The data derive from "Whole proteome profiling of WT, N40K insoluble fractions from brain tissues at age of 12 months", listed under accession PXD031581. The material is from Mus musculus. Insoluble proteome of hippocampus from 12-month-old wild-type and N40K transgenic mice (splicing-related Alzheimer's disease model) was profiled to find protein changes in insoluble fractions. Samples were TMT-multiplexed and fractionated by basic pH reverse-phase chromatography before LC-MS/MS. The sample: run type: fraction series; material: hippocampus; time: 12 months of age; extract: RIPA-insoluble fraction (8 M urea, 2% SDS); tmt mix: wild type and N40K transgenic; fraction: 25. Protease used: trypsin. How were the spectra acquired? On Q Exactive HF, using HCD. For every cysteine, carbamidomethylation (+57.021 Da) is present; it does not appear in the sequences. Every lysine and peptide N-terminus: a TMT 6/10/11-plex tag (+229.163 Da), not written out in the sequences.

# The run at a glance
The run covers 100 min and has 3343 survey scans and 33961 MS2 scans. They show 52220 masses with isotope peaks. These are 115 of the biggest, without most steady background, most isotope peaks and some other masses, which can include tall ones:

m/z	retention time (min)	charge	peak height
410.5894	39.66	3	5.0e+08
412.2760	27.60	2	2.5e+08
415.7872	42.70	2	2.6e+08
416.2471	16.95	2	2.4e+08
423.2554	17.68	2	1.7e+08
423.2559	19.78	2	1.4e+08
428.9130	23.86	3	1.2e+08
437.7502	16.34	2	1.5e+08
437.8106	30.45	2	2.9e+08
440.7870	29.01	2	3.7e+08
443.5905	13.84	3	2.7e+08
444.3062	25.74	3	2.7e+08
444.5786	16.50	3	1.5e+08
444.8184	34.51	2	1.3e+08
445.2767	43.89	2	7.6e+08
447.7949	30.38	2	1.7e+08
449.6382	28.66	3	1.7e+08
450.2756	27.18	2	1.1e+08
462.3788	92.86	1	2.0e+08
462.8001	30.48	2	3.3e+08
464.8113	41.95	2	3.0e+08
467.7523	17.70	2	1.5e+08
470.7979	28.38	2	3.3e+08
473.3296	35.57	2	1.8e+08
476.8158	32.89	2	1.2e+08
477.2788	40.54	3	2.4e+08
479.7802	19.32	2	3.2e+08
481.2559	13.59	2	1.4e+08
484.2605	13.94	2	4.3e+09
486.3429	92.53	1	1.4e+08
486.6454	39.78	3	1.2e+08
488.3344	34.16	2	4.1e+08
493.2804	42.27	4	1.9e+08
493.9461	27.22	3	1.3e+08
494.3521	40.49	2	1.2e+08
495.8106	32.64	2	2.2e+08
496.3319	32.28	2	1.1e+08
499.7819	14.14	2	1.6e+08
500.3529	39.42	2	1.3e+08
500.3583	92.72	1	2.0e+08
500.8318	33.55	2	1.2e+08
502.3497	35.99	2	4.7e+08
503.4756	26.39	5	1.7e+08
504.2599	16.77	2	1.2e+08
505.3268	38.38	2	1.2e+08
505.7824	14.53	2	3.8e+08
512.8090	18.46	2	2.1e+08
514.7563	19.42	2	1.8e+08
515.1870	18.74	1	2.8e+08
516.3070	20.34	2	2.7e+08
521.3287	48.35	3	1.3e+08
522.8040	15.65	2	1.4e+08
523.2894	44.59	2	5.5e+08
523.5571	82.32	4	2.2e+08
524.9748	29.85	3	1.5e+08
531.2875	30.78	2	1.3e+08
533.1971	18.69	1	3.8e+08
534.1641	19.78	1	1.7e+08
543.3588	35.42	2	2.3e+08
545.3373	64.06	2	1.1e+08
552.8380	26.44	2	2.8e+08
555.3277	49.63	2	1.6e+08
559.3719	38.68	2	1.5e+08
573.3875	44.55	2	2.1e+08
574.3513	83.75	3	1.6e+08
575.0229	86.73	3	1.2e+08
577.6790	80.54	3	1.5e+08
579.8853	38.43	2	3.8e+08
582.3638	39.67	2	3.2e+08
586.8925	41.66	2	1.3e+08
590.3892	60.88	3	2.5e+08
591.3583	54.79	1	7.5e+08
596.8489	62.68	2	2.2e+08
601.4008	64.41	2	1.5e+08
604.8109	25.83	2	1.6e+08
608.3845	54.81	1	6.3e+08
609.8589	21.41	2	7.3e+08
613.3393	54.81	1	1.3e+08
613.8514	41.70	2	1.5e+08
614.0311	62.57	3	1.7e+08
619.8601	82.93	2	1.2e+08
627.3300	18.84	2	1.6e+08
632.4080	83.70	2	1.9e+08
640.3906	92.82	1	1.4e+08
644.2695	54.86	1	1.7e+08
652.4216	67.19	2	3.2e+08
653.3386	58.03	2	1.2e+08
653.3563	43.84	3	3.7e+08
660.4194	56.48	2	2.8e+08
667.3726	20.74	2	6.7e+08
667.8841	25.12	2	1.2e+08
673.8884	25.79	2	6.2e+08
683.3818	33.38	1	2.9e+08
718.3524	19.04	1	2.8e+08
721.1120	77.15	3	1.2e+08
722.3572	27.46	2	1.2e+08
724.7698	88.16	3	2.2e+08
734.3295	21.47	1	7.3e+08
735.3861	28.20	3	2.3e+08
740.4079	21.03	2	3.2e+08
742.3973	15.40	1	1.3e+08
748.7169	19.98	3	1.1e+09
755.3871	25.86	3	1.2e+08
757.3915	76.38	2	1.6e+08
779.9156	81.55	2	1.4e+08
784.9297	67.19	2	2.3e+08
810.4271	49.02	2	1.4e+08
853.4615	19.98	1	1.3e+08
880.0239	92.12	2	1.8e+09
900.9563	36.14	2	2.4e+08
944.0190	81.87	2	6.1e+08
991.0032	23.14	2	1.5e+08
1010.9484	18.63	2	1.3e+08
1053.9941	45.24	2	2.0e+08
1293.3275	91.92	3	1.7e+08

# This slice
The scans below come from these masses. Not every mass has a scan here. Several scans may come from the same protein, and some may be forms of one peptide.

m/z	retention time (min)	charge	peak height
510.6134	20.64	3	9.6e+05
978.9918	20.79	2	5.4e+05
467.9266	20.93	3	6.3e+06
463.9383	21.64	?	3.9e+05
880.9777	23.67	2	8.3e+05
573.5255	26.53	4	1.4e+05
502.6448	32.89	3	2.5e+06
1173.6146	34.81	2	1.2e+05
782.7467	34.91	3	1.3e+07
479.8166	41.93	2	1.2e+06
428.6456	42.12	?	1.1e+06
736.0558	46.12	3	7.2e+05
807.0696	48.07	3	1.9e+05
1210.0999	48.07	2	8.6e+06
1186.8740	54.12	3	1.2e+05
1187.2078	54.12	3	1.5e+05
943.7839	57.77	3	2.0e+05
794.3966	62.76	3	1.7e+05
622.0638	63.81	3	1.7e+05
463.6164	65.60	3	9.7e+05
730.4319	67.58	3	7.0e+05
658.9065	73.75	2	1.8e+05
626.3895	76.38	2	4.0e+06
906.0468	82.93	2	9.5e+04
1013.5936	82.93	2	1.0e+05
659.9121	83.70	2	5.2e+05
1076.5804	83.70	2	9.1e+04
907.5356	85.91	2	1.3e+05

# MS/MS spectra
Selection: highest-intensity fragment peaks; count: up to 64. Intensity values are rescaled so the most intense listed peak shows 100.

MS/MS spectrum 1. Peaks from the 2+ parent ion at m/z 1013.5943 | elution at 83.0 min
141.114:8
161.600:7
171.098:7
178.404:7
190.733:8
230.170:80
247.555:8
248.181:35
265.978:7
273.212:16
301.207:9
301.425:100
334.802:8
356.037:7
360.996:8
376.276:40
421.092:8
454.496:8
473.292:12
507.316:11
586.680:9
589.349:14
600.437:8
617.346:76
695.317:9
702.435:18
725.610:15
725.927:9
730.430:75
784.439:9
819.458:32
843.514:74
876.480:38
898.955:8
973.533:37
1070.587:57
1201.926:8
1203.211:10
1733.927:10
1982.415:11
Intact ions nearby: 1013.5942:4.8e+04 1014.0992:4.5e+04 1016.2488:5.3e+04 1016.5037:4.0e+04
Identified fragments: 230.17 -> intact tag, 273.21 -> a1, 301.21 -> b1, 376.28 -> y1, 473.29 -> b3, 507.32 -> y2, 589.35 -> a5, 617.35 -> b5, 702.44 -> a6, 730.43 -> b6, 819.46 -> y6, 843.51 -> b7, 876.48 -> y7, 973.53 -> y8, 1070.59 -> y9
Call: ATAGSLILPPGPGGTMK
Posterior probability: 0.99
Protein: F-BAR domain only protein 1 (Fcho1, Q8K285)

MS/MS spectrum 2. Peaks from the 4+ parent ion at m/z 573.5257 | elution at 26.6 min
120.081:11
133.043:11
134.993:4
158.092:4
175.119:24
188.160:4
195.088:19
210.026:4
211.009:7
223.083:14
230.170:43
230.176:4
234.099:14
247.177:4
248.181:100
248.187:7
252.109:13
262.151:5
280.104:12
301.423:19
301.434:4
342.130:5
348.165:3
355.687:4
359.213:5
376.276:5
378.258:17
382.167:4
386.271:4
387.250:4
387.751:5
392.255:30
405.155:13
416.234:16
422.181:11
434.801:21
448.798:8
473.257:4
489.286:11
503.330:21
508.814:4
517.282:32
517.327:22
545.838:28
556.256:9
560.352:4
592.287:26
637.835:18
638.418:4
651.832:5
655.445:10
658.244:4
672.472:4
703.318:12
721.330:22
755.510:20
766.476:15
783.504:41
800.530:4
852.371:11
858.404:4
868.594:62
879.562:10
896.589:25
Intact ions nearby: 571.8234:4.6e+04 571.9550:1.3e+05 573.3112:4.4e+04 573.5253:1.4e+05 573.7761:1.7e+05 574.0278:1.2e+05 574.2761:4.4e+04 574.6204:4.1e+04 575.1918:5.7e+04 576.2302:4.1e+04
Identified fragments: -
Call: unidentified

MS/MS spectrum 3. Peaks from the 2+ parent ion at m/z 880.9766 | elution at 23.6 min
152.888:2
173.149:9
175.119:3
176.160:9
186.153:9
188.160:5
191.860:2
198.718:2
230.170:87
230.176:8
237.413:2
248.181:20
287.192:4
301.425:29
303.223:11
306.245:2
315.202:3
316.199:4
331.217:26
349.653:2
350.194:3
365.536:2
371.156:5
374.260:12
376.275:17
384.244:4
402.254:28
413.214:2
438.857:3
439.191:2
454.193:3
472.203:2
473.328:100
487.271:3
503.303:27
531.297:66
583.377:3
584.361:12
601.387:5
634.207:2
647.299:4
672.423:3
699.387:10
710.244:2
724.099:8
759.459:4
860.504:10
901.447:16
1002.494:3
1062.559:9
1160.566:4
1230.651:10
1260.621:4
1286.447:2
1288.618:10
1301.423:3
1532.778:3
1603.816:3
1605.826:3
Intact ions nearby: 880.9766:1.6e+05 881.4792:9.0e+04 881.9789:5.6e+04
Identified fragments: 230.17 -> intact tag, 303.22 -> a1, 331.22 -> b1, 371.16 -> internal PASD, 374.26 -> a2, 376.28 -> y1, 384.24 -> b2-H2O, 402.25 -> b2, 472.20 -> internal PASDT, 473.33 -> y2, 503.30 -> a3, 531.30 -> b3, 583.38 -> y3-H2O, 584.36 -> y3-NH3, 601.39 -> y3, 672.42 -> y4, 699.39 -> b5, 759.46 -> y5, 860.50 -> y6, 901.45 -> b7, 1002.49 -> b8, 1062.56 -> y8, 1160.57 -> b10, 1230.65 -> y10, 1260.62 -> a11, 1288.62 -> b11
Call: TAEPASDTSAQPK
Posterior probability: 0.99
Protein: Zinc finger CCCH domain-containing protein 4 (Zc3h4, Q6ZPZ3)

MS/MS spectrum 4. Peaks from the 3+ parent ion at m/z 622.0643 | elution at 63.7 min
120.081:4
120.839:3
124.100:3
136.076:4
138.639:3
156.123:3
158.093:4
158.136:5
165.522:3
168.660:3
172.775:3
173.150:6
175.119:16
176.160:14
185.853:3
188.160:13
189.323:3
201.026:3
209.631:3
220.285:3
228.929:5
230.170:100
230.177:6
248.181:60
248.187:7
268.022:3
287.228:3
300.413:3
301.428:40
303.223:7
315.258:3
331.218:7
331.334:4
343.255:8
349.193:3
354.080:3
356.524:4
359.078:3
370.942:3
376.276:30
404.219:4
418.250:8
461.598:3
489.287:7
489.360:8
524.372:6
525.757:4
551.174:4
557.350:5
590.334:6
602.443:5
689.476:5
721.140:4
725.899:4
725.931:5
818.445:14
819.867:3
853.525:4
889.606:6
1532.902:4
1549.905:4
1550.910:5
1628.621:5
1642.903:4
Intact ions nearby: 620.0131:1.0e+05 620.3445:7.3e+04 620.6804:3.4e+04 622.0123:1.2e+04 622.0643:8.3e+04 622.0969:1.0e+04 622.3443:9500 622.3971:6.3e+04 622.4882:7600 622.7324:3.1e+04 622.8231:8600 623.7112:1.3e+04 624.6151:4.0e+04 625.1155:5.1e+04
Identified fragments: 230.17 -> intact tag, 303.22 -> a1, 331.22 -> b1, 376.28 -> y1, 418.25 -> b2, 489.29 -> b3, 489.36 -> y2, 590.33 -> b4, 602.44 -> y3, 689.48 -> y4, 818.45 -> b6
Call: TSATLDKSLLK
Posterior probability: 0.99
Protein: Disks large-associated protein 4 (Dlgap4, B1AZP2)

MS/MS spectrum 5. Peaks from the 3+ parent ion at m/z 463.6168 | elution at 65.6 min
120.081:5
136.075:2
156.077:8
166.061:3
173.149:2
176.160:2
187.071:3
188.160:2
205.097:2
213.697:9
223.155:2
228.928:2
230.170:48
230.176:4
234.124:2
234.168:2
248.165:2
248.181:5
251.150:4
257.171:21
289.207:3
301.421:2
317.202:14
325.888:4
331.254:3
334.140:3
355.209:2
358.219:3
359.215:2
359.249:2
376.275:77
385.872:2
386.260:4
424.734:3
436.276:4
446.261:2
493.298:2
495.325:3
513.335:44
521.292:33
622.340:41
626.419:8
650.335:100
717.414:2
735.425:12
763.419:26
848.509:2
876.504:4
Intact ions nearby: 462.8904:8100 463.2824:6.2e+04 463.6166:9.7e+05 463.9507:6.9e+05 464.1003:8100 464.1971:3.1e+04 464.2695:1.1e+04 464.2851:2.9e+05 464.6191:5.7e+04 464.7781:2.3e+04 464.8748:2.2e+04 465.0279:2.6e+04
Identified fragments: 120.08 -> immonium F, 187.07 -> internal GE, 205.10 -> internal FG, 223.16 -> internal LH-CO, 230.17 -> intact tag, 251.15 -> internal LH, 257.17 -> y2²⁺, 289.21 -> a1, 317.20 -> b1, 334.14 -> internal FGE, 358.22 -> y7³⁺, 359.25 -> y1-NH3, 376.28 -> y1, 436.28 -> a2, 446.26 -> b2-H2O, 493.30 -> a3, 495.33 -> y2-H2O, 513.34 -> y2, 521.29 -> b3, 622.34 -> a4, 626.42 -> y3, 650.34 -> b4, 735.43 -> a5, 763.42 -> b5, 848.51 -> a6, 876.50 -> b6
Call: SFGELLHK
Posterior probability: 0.99
Protein: Mitogen-activated protein kinase kinase kinase kinase 4 (Map4k4, P97820)

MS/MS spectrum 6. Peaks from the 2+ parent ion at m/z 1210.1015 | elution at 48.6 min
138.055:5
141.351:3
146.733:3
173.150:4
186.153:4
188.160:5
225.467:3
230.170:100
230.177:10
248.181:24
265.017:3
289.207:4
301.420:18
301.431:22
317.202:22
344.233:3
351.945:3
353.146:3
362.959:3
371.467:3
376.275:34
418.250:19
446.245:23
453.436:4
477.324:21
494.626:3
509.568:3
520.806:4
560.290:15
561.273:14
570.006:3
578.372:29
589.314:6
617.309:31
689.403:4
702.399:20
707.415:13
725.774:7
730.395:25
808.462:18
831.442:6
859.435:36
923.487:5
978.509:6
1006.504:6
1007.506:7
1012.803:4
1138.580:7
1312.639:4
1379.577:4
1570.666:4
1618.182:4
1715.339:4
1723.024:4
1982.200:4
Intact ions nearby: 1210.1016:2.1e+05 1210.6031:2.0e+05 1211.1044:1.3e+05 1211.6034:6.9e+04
Identified fragments: 230.17 -> intact tag, 289.21 -> a1, 317.20 -> b1, 376.28 -> y1, 418.25 -> a2, 446.25 -> b2, 477.32 -> y2, 560.29 -> b3, 578.37 -> y3, 589.31 -> a4, 617.31 -> b4, 689.40 -> y4-H2O, 702.40 -> a5, 707.42 -> y4, 730.40 -> b5, 808.46 -> y5, 831.44 -> a6, 859.44 -> b6, 923.49 -> y6, 978.51 -> a7, 1006.50 -> b7, 1007.51 -> b7 13C, 1138.58 -> y9, 1312.64 -> y11
Call: SENGLEFTSSGSAN(deam)TETTK
Posterior probability: 0.99
Protein: Non-selective voltage-gated ion channel VDAC1 (Vdac1, Q60932)

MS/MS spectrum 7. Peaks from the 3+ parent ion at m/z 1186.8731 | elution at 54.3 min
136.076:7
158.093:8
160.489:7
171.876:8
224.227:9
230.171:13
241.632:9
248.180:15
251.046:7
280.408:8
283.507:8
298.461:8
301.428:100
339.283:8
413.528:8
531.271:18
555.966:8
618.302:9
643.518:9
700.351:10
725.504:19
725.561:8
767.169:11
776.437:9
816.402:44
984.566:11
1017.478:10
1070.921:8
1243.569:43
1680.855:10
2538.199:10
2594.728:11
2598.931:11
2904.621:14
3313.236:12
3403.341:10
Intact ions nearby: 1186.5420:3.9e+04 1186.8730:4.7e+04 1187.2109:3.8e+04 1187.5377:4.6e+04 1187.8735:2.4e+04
Identified fragments: 136.08 -> immonium Y, 158.09 -> y1-NH3, 230.17 -> intact tag, 531.27 -> y5, 618.30 -> y6, 816.40 -> y8, 984.57 -> b6, 1017.48 -> y10, 1243.57 -> y12
Call: RVEELQYMGDESSANSSSDPESNPTSPMAGR isolated at M+1
Posterior probability: 0.60
Protein: La-related protein 6 (Larp6, Q8BN59), if the peptide is right

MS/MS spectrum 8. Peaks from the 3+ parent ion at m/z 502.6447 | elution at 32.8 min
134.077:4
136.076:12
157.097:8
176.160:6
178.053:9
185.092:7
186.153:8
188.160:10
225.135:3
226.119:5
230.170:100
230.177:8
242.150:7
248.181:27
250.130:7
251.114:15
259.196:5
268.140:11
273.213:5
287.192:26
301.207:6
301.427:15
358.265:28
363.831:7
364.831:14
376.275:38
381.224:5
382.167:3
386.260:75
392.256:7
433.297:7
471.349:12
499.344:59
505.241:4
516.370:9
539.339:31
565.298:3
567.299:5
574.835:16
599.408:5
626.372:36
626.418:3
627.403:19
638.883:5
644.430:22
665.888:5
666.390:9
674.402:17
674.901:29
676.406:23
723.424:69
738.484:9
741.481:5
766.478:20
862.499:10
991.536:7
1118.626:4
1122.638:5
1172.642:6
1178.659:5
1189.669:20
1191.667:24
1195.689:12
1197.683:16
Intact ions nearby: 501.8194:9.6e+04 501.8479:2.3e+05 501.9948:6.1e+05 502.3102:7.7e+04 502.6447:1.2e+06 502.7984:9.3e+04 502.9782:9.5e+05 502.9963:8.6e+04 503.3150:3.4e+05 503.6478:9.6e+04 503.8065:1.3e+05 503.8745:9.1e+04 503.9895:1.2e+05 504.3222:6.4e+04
Identified fragments: 136.08 -> immonium Y, 157.10 -> internal PS-CO, 185.09 -> internal PS, 230.17 -> intact tag, 242.15 -> internal LQ, 259.20 -> a1, 287.19 -> b1, 358.27 -> a2, 376.28 -> y1, 386.26 -> b2, 392.26 -> b5²⁺, 471.35 -> a3, 499.34 -> b3, 539.34 -> y2, 599.41 -> a4, 626.37 -> y3, 627.40 -> b4, 723.42 -> y4, 766.48 -> b5-NH3, 862.50 -> y5-NH3
Call: GVLQRPSYK
Posterior probability: 0.99
Protein: Segment polarity protein dishevelled homolog DVL-3 (Dvl3, Q61062)

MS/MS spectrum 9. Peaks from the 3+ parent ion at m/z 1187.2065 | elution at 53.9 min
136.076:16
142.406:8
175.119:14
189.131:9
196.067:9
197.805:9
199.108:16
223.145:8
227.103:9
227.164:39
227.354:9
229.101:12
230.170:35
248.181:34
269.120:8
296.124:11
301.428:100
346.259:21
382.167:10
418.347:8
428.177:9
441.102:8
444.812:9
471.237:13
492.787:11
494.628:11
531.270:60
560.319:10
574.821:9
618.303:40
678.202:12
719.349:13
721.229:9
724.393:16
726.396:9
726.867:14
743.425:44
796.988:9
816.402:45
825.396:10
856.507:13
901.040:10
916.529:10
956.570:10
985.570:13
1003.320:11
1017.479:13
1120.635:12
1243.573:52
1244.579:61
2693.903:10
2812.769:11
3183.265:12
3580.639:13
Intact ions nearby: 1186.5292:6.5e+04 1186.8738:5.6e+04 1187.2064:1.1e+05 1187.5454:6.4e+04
Identified fragments: 136.08 -> immonium Y, 175.12 -> y1, 230.17 -> intact tag, 428.18 -> internal PESN, 492.79 -> b6²⁺, 531.27 -> y5, 618.30 -> y6, 719.35 -> y7, 726.40 -> b4-NH3, 743.43 -> b4, 816.40 -> y8, 856.51 -> b5, 1017.48 -> y10, 1243.57 -> y12, 1244.58 -> y12 13C
Call: RVEELQYMGDESSANSSSDPESNPTSPMAGR isolated at M+2
Posterior probability: 0.85
Protein: La-related protein 6 (Larp6, Q8BN59)

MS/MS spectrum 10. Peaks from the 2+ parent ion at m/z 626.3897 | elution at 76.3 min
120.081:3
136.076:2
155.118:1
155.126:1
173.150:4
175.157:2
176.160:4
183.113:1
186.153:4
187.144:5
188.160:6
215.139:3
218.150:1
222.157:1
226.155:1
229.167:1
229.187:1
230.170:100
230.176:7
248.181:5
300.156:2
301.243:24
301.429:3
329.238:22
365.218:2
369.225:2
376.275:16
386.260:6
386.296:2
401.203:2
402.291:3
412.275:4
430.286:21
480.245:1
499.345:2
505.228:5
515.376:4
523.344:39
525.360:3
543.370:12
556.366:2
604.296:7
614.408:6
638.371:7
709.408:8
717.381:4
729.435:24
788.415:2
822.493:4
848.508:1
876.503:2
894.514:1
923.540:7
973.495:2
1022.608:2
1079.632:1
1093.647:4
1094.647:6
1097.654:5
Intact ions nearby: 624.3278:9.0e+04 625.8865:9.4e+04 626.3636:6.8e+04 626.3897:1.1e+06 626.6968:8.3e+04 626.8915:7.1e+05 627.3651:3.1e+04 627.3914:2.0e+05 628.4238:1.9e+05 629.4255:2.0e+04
Identified fragments: 120.08 -> immonium F, 187.14 -> internal TL-CO, 215.14 -> internal TL, 230.17 -> intact tag, 300.16 -> internal LAD, 301.24 -> a1, 329.24 -> b1, 376.28 -> y1, 401.20 -> internal TLAD, 402.29 -> a2, 412.28 -> b2-H2O, 430.29 -> b2, 515.38 -> a3, 523.34 -> y2, 525.36 -> b3-H2O, 543.37 -> b3, 614.41 -> b4, 638.37 -> y3, 709.41 -> y4, 729.44 -> b5, 822.49 -> y5, 848.51 -> a6, 876.50 -> b6, 923.54 -> y6
Call: VTLADFK
Posterior probability: 0.99
Protein: Segment polarity protein dishevelled homolog DVL-3 (Dvl3, Q61062) (or a close relative)

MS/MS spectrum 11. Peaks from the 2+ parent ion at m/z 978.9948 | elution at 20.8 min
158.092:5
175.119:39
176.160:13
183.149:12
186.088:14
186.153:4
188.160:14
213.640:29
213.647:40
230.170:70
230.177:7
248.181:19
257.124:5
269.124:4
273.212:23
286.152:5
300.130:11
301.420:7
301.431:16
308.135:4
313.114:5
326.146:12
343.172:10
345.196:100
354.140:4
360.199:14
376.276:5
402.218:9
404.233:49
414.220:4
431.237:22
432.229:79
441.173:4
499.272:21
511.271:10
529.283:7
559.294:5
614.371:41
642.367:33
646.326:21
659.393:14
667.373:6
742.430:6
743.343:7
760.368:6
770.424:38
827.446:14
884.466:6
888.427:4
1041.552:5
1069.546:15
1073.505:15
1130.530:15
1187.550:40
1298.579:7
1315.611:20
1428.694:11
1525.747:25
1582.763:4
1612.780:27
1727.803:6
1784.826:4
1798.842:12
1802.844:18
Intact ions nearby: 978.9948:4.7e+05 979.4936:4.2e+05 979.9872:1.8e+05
Identified fragments: 158.09 -> y1-NH3, 175.12 -> y1, 186.09 -> internal QG, 230.17 -> intact tag, 257.12 -> internal QQ, 286.15 -> y2-NH3, 300.13 -> internal QGGG, 343.17 -> y3-NH3, 345.20 -> b1, 360.20 -> y3, 404.23 -> a2, 414.22 -> b2-H2O, 431.24 -> y4, 432.23 -> b2, 511.27 -> b3-H2O, 529.28 -> b3, 559.29 -> y5, 614.37 -> a4, 642.37 -> b4, 646.33 -> y6, 742.43 -> a5, 743.34 -> y7-NH3, 760.37 -> y7, 770.42 -> b5, 827.45 -> b6, 884.47 -> b7, 888.43 -> y8, 1041.55 -> a9, 1069.55 -> b9, 1073.51 -> y10, 1130.53 -> y11, 1187.55 -> y12, 1298.58 -> y13-NH3, 1315.61 -> y13, 1428.69 -> y14, 1525.75 -> y15, 1612.78 -> y16
Call: DSPLQGGGQQNSQAGQR
Posterior probability: 0.90
Protein: Mitogen-activated protein kinase kinase kinase kinase 4 (Map4k4, P97820)

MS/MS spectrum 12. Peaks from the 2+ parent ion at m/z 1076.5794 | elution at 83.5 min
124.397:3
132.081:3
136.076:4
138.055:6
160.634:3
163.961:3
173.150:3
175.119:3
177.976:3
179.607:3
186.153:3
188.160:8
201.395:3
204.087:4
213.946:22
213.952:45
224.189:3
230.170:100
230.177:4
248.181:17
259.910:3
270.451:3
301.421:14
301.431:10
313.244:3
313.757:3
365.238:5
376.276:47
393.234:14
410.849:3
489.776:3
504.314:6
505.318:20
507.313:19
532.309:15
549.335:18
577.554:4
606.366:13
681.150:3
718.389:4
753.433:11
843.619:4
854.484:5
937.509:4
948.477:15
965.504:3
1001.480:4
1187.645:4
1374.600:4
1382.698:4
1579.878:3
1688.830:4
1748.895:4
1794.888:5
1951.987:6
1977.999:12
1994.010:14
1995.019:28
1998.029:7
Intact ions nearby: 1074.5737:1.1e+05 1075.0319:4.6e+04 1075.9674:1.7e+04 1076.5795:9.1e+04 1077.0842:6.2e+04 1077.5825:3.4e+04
Identified fragments: 136.08 -> immonium Y, 230.17 -> intact tag, 365.24 -> a1, 376.28 -> y1, 393.23 -> b1, 505.32 -> y2, 532.31 -> b2-NH3, 549.34 -> b2, 606.37 -> y3, 718.39 -> b3-NH3, 753.43 -> y4, 854.48 -> y5, 937.51 -> a5, 948.48 -> b5-NH3, 965.50 -> b5, 1187.65 -> y8, 1382.70 -> b9-NH3
Call: YRWTEYGLTFTEK
Posterior probability: 0.99
Protein: Non-selective voltage-gated ion channel VDAC1 (Vdac1, Q60932)

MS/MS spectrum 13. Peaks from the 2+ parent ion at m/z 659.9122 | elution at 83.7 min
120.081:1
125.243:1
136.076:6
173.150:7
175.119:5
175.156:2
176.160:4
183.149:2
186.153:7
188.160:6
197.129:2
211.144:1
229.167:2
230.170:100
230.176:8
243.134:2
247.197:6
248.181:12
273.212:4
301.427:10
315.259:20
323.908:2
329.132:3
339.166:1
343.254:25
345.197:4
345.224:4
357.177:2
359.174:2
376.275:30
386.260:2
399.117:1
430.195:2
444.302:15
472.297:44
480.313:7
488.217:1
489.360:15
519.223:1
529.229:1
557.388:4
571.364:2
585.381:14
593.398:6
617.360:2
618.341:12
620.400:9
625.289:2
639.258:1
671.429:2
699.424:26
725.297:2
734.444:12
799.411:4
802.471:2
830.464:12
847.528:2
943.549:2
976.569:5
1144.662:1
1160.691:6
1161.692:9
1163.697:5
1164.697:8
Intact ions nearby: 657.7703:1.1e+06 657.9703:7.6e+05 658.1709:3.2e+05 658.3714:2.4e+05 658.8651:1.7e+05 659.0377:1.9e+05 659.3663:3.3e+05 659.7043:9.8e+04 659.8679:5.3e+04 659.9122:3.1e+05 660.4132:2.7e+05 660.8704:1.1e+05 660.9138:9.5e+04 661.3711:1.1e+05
Identified fragments: 230.17 -> intact tag, 243.13 -> internal EI, 315.26 -> a1, 339.17 -> internal EIN-H2O, 343.25 -> b1, 357.18 -> internal EIN, 359.17 -> internal INM, 376.28 -> y1, 444.30 -> a2, 472.30 -> b2, 488.22 -> internal EINM, 489.36 -> y2, 557.39 -> a3, 585.38 -> b3, 620.40 -> y3, 671.43 -> a4, 699.42 -> b4, 734.44 -> y4, 802.47 -> a5, 830.46 -> b5, 847.53 -> y5, 943.55 -> b6, 976.57 -> y6
Call: LEINMLK
Posterior probability: 0.99
Protein: Mitogen-activated protein kinase kinase kinase kinase 4 (Map4k4, P97820)

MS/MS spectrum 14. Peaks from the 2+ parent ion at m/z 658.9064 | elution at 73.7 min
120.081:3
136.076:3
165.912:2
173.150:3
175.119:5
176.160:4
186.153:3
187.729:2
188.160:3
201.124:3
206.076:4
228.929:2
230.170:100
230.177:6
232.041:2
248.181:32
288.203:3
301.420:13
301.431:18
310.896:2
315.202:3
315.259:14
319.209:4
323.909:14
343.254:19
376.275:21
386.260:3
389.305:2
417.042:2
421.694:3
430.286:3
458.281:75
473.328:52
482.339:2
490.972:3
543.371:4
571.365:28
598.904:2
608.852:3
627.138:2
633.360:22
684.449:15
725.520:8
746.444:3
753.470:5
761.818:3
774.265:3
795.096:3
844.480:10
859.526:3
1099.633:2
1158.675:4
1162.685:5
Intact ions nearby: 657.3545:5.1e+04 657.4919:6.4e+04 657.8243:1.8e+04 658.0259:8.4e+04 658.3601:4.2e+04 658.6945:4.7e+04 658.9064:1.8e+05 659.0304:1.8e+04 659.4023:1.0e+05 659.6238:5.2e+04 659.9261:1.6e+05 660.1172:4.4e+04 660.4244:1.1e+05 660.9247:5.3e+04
Identified fragments: 230.17 -> intact tag, 315.26 -> a1, 343.25 -> b1, 376.28 -> y1, 430.29 -> a2, 458.28 -> b2, 473.33 -> y2, 543.37 -> a3, 571.37 -> b3, 633.36 -> y3, 684.45 -> b4, 746.44 -> y4, 844.48 -> b5, 859.53 -> y5
Call: LDIICPK
Posterior probability: 0.99
Protein: Ephrin-B2 (Efnb2, P52800)

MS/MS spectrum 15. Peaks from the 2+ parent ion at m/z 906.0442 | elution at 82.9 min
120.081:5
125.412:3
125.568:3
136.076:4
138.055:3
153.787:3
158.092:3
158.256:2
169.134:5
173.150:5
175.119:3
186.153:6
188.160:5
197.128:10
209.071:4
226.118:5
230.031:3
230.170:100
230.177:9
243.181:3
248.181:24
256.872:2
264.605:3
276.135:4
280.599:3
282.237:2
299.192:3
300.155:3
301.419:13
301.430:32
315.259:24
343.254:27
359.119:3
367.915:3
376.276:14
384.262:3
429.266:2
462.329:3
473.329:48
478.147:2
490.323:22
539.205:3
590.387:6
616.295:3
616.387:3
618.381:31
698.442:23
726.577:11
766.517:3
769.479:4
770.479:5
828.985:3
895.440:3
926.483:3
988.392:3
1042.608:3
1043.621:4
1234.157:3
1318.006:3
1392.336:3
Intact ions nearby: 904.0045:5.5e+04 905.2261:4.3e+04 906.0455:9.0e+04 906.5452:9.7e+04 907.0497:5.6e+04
Identified fragments: 120.08 -> immonium F, 226.12 -> internal APG, 230.17 -> intact tag, 300.16 -> internal VEA, 315.26 -> a1, 343.25 -> b1, 376.28 -> y1, 462.33 -> a2, 473.33 -> y2, 490.32 -> b2, 590.39 -> a3, 618.38 -> b3, 698.44 -> y5, 769.48 -> y6, 1042.61 -> b7
Call: IFQPVVEAPGAPK
Posterior probability: 0.99
Protein: Death-inducer obliterator 1 (Dido1, Q8C9B9)

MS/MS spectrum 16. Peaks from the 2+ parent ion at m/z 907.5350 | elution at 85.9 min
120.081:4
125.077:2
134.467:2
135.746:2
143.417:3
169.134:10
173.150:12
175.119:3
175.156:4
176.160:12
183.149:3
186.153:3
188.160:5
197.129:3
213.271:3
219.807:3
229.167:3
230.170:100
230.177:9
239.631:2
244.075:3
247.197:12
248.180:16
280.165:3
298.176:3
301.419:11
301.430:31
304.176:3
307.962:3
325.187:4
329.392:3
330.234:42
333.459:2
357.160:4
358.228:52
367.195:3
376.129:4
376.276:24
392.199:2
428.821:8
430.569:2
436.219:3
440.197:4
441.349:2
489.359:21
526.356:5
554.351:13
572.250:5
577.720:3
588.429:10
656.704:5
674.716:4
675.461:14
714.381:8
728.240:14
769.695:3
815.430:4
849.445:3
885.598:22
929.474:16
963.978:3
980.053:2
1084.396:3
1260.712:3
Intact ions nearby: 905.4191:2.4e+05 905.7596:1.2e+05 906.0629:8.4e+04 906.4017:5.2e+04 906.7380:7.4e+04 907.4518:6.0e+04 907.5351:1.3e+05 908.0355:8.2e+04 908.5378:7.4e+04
Identified fragments: 230.17 -> intact tag, 280.17 -> internal PLS-H2O, 298.18 -> internal PLS, 325.19 -> internal NPL, 330.23 -> a1, 357.16 -> internal PVC, 358.23 -> b1, 376.13 -> internal CTN, 376.28 -> y1, 489.36 -> y2, 526.36 -> a3, 554.35 -> b3, 572.25 -> internal PVCTN, 588.43 -> y3, 675.46 -> y4, 714.38 -> b4, 815.43 -> b5, 885.60 -> y6, 929.47 -> b6, 1260.71 -> y9
Call: QPVCTNPLSVLK
Posterior probability: 0.99
Protein: CTTNBP2 N-terminal-like protein (Cttnbp2nl, Q99LJ0)

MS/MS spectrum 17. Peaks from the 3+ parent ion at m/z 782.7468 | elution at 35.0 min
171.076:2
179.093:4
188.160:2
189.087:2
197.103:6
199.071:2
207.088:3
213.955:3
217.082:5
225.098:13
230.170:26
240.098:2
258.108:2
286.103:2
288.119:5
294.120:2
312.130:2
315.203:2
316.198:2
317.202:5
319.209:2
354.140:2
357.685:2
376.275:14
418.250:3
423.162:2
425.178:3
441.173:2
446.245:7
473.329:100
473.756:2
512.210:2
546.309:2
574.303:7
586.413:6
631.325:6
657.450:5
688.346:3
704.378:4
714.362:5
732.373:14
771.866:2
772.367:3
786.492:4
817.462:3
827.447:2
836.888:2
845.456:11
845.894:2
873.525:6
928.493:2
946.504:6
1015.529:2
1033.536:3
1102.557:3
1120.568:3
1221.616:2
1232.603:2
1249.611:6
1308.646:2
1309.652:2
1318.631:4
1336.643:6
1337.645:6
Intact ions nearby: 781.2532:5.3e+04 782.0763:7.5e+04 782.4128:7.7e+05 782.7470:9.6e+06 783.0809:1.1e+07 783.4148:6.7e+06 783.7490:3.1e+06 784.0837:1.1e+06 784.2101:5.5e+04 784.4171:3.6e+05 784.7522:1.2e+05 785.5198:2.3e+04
Identified fragments: 171.08 -> internal TS-H2O, 189.09 -> internal TS, 197.10 -> internal SH-CO, 199.07 -> internal SE-H2O, 207.09 -> internal SH-H2O, 217.08 -> internal SE, 225.10 -> internal SH, 230.17 -> intact tag, 240.10 -> internal EQ-H2O, 258.11 -> internal EQ, 288.12 -> internal SEA, 294.12 -> internal SHS-H2O, 312.13 -> internal SHS, 317.20 -> b1, 354.14 -> internal ESH, 376.28 -> y1, 418.25 -> a2, 425.18 -> internal HSEA, 441.17 -> internal SESH, 446.25 -> b2, 473.33 -> y2, 546.31 -> a3, 574.30 -> b3, 586.41 -> y3, 631.33 -> b4, 657.45 -> y4, 704.38 -> a5, 714.36 -> b5-H2O, 732.37 -> b5, 771.87 -> b13-H2O²⁺, 772.37 -> b13-H2O²⁺ 13C, 786.49 -> y5, 817.46 -> a6, 827.45 -> b6-H2O, 845.46 -> b6, 873.53 -> y6, 928.49 -> b7-H2O, 946.50 -> b7, 1033.54 -> b8, 1102.56 -> b9-H2O, 1120.57 -> b9, 1221.62 -> a10, 1249.61 -> b10, 1308.65 -> a11, 1309.65 -> a11 13C, 1318.63 -> b11-H2O, 1336.64 -> b11, 1337.65 -> b11 13C
Call: SEQGTLTSSESHSEAIPK
Posterior probability: 0.99
Protein: Disks large-associated protein 4 (Dlgap4, B1AZP2)

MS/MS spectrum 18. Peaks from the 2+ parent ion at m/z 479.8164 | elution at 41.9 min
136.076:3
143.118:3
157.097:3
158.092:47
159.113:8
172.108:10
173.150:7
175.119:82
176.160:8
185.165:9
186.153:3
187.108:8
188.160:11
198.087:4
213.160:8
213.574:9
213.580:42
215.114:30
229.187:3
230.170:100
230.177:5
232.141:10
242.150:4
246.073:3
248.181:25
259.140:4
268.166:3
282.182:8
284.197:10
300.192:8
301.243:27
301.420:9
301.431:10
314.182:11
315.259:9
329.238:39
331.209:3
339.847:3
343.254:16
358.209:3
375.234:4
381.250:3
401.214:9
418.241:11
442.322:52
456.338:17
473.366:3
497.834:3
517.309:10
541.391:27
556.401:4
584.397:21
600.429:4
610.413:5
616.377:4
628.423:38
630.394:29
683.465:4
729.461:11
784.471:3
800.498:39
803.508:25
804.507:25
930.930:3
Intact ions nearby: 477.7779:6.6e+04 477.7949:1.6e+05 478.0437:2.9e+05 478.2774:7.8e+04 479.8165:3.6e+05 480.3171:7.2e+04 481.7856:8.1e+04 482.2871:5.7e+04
Identified fragments: 157.10 -> internal VG, 158.09 -> y1-NH3, 159.11 -> internal VS-CO, 175.12 -> y1, 185.17 -> internal LV-CO, 187.11 -> internal VS, 213.16 -> internal LV, 215.11 -> y2-NH3, 230.17 -> intact tag, 232.14 -> y2, 282.18 -> internal LVS-H2O, 300.19 -> internal LVS, 301.24 -> a1, 314.18 -> y3-NH3, 329.24 -> b1, 331.21 -> y3, 401.21 -> y4-NH3, 418.24 -> y4, 442.32 -> b2, 517.31 -> y5, 541.39 -> b3, 600.43 -> a4, 610.41 -> b4-H2O, 628.42 -> b4, 630.39 -> y6
Call: VLVSVGR
Posterior probability: 0.99
Protein: Serine/threonine-protein kinase Sgk3 (Sgk3, Q9ERE3)

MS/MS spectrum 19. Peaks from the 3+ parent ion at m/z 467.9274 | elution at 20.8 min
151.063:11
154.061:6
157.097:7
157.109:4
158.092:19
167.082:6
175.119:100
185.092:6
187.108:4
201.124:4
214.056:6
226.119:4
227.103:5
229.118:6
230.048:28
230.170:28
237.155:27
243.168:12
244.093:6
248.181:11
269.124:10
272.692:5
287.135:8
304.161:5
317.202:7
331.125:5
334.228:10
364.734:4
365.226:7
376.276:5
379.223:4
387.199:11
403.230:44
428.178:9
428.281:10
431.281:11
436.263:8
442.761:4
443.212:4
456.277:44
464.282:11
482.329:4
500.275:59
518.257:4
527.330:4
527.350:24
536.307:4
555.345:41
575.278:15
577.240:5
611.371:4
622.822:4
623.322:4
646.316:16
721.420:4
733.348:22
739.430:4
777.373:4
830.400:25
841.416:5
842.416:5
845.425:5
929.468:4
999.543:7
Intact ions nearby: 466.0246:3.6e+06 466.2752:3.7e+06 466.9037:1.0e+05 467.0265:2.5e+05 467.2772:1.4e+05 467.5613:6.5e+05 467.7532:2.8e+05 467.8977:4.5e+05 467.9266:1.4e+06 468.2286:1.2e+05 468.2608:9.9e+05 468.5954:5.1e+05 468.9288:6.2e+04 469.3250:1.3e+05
Identified fragments: 157.10 -> internal PS-CO, 157.11 -> y1-H2O, 158.09 -> y1-NH3, 167.08 -> internal PS-H2O, 175.12 -> y1, 185.09 -> internal PS, 201.12 -> internal VE-CO, 229.12 -> internal VE, 230.17 -> intact tag, 237.16 -> b2²⁺, 244.09 -> internal AGD, 287.14 -> y2-NH3, 304.16 -> y2, 317.20 -> b1, 331.13 -> internal SAGD, 403.23 -> y3, 428.18 -> internal PSAGD, 442.76 -> b7²⁺, 456.28 -> b2-NH3, 500.28 -> b8²⁺, 518.26 -> y4, 555.35 -> b3-NH3, 575.28 -> y5, 646.32 -> y6, 733.35 -> y7, 739.43 -> b5-NH3, 830.40 -> y8, 929.47 -> y9, 999.54 -> b8
Call: SRVPSAGDVER
Posterior probability: 0.99
Protein: Mitochondrial import receptor subunit TOM34 (Tomm34, Q9CYG7)

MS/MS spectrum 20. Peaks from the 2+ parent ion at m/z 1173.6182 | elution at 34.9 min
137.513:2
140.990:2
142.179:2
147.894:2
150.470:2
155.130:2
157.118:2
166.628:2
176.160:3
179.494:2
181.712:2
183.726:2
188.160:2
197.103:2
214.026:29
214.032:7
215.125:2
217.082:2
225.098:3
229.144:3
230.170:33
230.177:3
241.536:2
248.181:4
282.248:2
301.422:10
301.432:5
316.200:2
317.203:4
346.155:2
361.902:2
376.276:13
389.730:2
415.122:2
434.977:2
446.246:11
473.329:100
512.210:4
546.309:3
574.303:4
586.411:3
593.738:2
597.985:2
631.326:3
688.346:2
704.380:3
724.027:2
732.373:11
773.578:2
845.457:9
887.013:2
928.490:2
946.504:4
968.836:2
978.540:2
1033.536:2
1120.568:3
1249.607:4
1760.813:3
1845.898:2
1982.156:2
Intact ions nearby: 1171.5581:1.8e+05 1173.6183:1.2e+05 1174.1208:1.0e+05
The same neutral mass as scan 17, at another charge and at about the same time. The peaks in common include scan 17's b6, b7, b8, b9, b10, y1, y2 and y3.
Identified fragments: 197.10 -> internal SH-CO, 217.08 -> internal SE, 225.10 -> internal SH, 230.17 -> intact tag, 317.20 -> b1, 376.28 -> y1, 446.25 -> b2, 473.33 -> y2, 546.31 -> a3, 574.30 -> b3, 586.41 -> y3, 631.33 -> b4, 704.38 -> a5, 732.37 -> b5, 845.46 -> b6, 928.49 -> b7-H2O, 946.50 -> b7, 1033.54 -> b8, 1120.57 -> b9, 1249.61 -> b10, 1760.81 -> b15
Call: SEQGTLTSSESHSEAIPK
Posterior probability: 0.99
Protein: Disks large-associated protein 4 (Dlgap4, B1AZP2)

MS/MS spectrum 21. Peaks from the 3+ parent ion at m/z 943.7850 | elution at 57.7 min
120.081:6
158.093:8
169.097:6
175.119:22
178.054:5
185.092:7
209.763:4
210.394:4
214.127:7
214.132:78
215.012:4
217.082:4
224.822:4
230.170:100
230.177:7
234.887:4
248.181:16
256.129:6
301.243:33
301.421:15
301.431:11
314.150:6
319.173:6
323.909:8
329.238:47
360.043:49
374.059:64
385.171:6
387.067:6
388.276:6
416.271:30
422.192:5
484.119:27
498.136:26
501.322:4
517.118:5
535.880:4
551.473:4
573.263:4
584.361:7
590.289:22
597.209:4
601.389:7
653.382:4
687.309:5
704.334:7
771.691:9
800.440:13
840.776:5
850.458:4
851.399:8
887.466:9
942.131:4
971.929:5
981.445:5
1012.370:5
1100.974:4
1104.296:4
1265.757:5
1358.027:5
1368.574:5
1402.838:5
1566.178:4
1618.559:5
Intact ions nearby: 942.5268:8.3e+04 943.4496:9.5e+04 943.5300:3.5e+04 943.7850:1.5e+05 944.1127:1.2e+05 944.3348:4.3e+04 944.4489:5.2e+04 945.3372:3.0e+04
Identified fragments: 120.08 -> immonium F, 158.09 -> y1-NH3, 175.12 -> y1, 230.17 -> intact tag, 256.13 -> internal SPA, 301.24 -> a1, 319.17 -> y3, 329.24 -> b1, 385.17 -> internal PASE, 388.28 -> a2, 416.27 -> b2, 573.26 -> y6-NH3, 584.36 -> b4, 590.29 -> y6, 653.38 -> b5-H2O, 687.31 -> y7-NH3, 704.33 -> y7, 800.44 -> b6, 851.40 -> y8, 887.47 -> b7
Call: VSPASESPFSEEESREFNPSSSGR isolated at M+1
Posterior probability: 0.90
Protein: Syntabulin (Sybu, Q8BHS8)

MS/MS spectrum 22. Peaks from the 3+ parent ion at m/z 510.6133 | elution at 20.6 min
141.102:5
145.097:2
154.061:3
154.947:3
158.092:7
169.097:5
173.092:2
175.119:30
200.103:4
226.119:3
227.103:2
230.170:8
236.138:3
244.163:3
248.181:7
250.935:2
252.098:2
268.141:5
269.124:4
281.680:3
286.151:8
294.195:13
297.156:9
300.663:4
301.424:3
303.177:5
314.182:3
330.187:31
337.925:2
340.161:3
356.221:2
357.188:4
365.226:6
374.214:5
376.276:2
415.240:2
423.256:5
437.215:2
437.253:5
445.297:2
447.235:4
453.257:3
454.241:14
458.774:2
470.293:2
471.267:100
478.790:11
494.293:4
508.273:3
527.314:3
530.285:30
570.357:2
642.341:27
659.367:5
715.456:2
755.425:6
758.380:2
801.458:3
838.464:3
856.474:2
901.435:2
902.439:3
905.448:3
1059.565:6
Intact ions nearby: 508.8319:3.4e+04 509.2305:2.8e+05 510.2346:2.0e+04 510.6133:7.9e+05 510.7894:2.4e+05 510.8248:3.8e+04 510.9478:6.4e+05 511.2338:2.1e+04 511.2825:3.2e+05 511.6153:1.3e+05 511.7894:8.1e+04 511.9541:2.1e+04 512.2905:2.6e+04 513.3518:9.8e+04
Identified fragments: 141.10 -> internal PA-CO, 145.10 -> internal TA-CO, 158.09 -> y1-NH3, 169.10 -> internal PA, 173.09 -> internal TA, 175.12 -> y1, 200.10 -> internal AQ, 230.17 -> intact tag, 236.14 -> y4²⁺, 244.16 -> b2²⁺, 286.15 -> y2-NH3, 297.16 -> internal PAQ, 303.18 -> y2, 330.19 -> b4²⁺, 357.19 -> y3-NH3, 374.21 -> y3, 437.25 -> b6²⁺, 453.26 -> y4-H2O, 454.24 -> y4-NH3, 470.29 -> b2-NH3, 471.27 -> y4, 527.31 -> b3-NH3, 530.29 -> b8²⁺, 642.34 -> b4-NH3, 659.37 -> b4, 755.43 -> b5-NH3, 758.38 -> y7, 856.47 -> b6-NH3, 1059.57 -> b8
Call: TRGDLTADPAQR
Posterior probability: 0.99
Protein: Guided entry of tail-anchored proteins factor CAMLG (Camlg, P49070)

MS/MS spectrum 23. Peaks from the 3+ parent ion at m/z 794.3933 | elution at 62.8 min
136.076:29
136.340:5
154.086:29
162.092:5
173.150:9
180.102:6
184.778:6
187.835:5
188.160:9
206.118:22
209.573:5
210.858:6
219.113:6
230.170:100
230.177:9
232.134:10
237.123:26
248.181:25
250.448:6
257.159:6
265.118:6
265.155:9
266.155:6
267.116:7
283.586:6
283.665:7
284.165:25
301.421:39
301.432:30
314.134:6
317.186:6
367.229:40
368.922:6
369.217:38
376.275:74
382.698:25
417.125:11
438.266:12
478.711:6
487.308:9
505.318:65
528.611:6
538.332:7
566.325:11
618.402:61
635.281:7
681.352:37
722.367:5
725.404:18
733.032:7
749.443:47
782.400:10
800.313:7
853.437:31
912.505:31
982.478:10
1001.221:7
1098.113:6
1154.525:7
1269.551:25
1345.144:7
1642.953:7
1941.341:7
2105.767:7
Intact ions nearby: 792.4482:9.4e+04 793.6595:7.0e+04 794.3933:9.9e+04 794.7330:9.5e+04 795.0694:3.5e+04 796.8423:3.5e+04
Identified fragments: 136.08 -> immonium Y, 230.17 -> intact tag, 237.12 -> internal TY-CO, 265.12 -> internal TY, 283.67 -> b3²⁺, 367.23 -> b1, 376.28 -> y1, 382.70 -> b5-H2O²⁺, 417.13 -> internal EGDD, 438.27 -> b2, 487.31 -> y2-H2O, 505.32 -> y2, 538.33 -> a3, 566.33 -> b3, 618.40 -> y3, 635.28 -> b10²⁺, 681.35 -> b4, 749.44 -> y4, 782.40 -> b5, 853.44 -> b6, 912.51 -> y5, 982.48 -> b7, 1154.53 -> b9, 1269.55 -> b10
Call: HAQDTAEGDDVTYMLEK
Posterior probability: 0.99
Protein: CTTNBP2 N-terminal-like protein (Cttnbp2nl, Q99LJ0)

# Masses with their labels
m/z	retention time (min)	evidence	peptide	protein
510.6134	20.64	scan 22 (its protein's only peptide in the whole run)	TRGDLTADPAQR	Camlg (rests on one peptide)
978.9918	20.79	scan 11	DSPLQGGGQQNSQAGQR	Map4k4
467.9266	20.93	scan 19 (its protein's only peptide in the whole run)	SRVPSAGDVER	Tomm34 (rests on one peptide)
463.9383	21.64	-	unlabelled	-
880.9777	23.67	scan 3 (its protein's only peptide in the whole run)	TAEPASDTSAQPK	Zc3h4 (rests on one peptide)
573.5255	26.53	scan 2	unlabelled	-
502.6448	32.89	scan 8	GVLQRPSYK	Dvl3
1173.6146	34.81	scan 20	SEQGTLTSSESHSEAIPK	Dlgap4
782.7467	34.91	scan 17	SEQGTLTSSESHSEAIPK	Dlgap4
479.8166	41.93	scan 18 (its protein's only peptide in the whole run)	VLVSVGR	Sgk3 (rests on one peptide)
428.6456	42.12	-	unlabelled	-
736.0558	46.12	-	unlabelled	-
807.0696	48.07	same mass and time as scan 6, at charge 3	SENGLEFTSSGSAN(deam)TETTK	Vdac1
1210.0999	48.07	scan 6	SENGLEFTSSGSAN(deam)TETTK	Vdac1
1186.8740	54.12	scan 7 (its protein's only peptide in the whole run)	RVEELQYMGDESSANSSSDPESNPTSPMAGR isolated at M+1 (uncertain)	Larp6, if the peptide is right (rests on one peptide)
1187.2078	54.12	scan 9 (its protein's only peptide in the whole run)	RVEELQYMGDESSANSSSDPESNPTSPMAGR isolated at M+2	Larp6 (rests on one peptide)
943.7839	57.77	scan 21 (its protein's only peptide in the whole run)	VSPASESPFSEEESREFNPSSSGR isolated at M+1	Sybu (rests on one peptide)
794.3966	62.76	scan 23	HAQDTAEGDDVTYMLEK	Cttnbp2nl
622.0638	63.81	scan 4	TSATLDKSLLK	Dlgap4
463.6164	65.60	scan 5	SFGELLHK	Map4k4
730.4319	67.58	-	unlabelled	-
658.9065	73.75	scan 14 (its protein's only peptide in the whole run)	LDIICPK	Efnb2 (rests on one peptide)
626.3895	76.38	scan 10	VTLADFK	Dvl3 (or a close relative)
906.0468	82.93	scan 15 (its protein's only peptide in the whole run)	IFQPVVEAPGAPK	Dido1 (rests on one peptide)
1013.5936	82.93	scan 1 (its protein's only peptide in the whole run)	ATAGSLILPPGPGGTMK	Fcho1 (rests on one peptide)
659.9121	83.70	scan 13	LEINMLK	Map4k4
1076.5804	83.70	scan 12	YRWTEYGLTFTEK	Vdac1
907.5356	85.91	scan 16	QPVCTNPLSVLK	Cttnbp2nl

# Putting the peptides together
- Scans 4, 17 and 20: 2 peptides of Disks large-associated protein 4 (Dlgap4, B1AZP2). These scans cover residues 308-318 and 644-661 of its 992 residues.
- Scans 5, 11 and 13: 3 peptides of Mitogen-activated protein kinase kinase kinase kinase 4 (Map4k4, P97820). These scans cover residues 67-73, 628-644 and 1057-1064 of its 1233 residues.
- Scans 6 and 12: 2 peptides of Non-selective voltage-gated ion channel VDAC1 (Vdac1, Q60932). These scans cover residues 48-66 and 75-87 of its 296 residues.
- Scans 8 and 10: 2 peptides of Segment polarity protein dishevelled homolog DVL-3 (Dvl3, Q61062). These scans cover residues 28-43 of its 716 residues. 1 of the peptides could also come from a close relative.
- Scans 16 and 23: 2 peptides of CTTNBP2 N-terminal-like protein (Cttnbp2nl, Q99LJ0). These scans cover residues 73-84 and 122-138 of its 638 residues.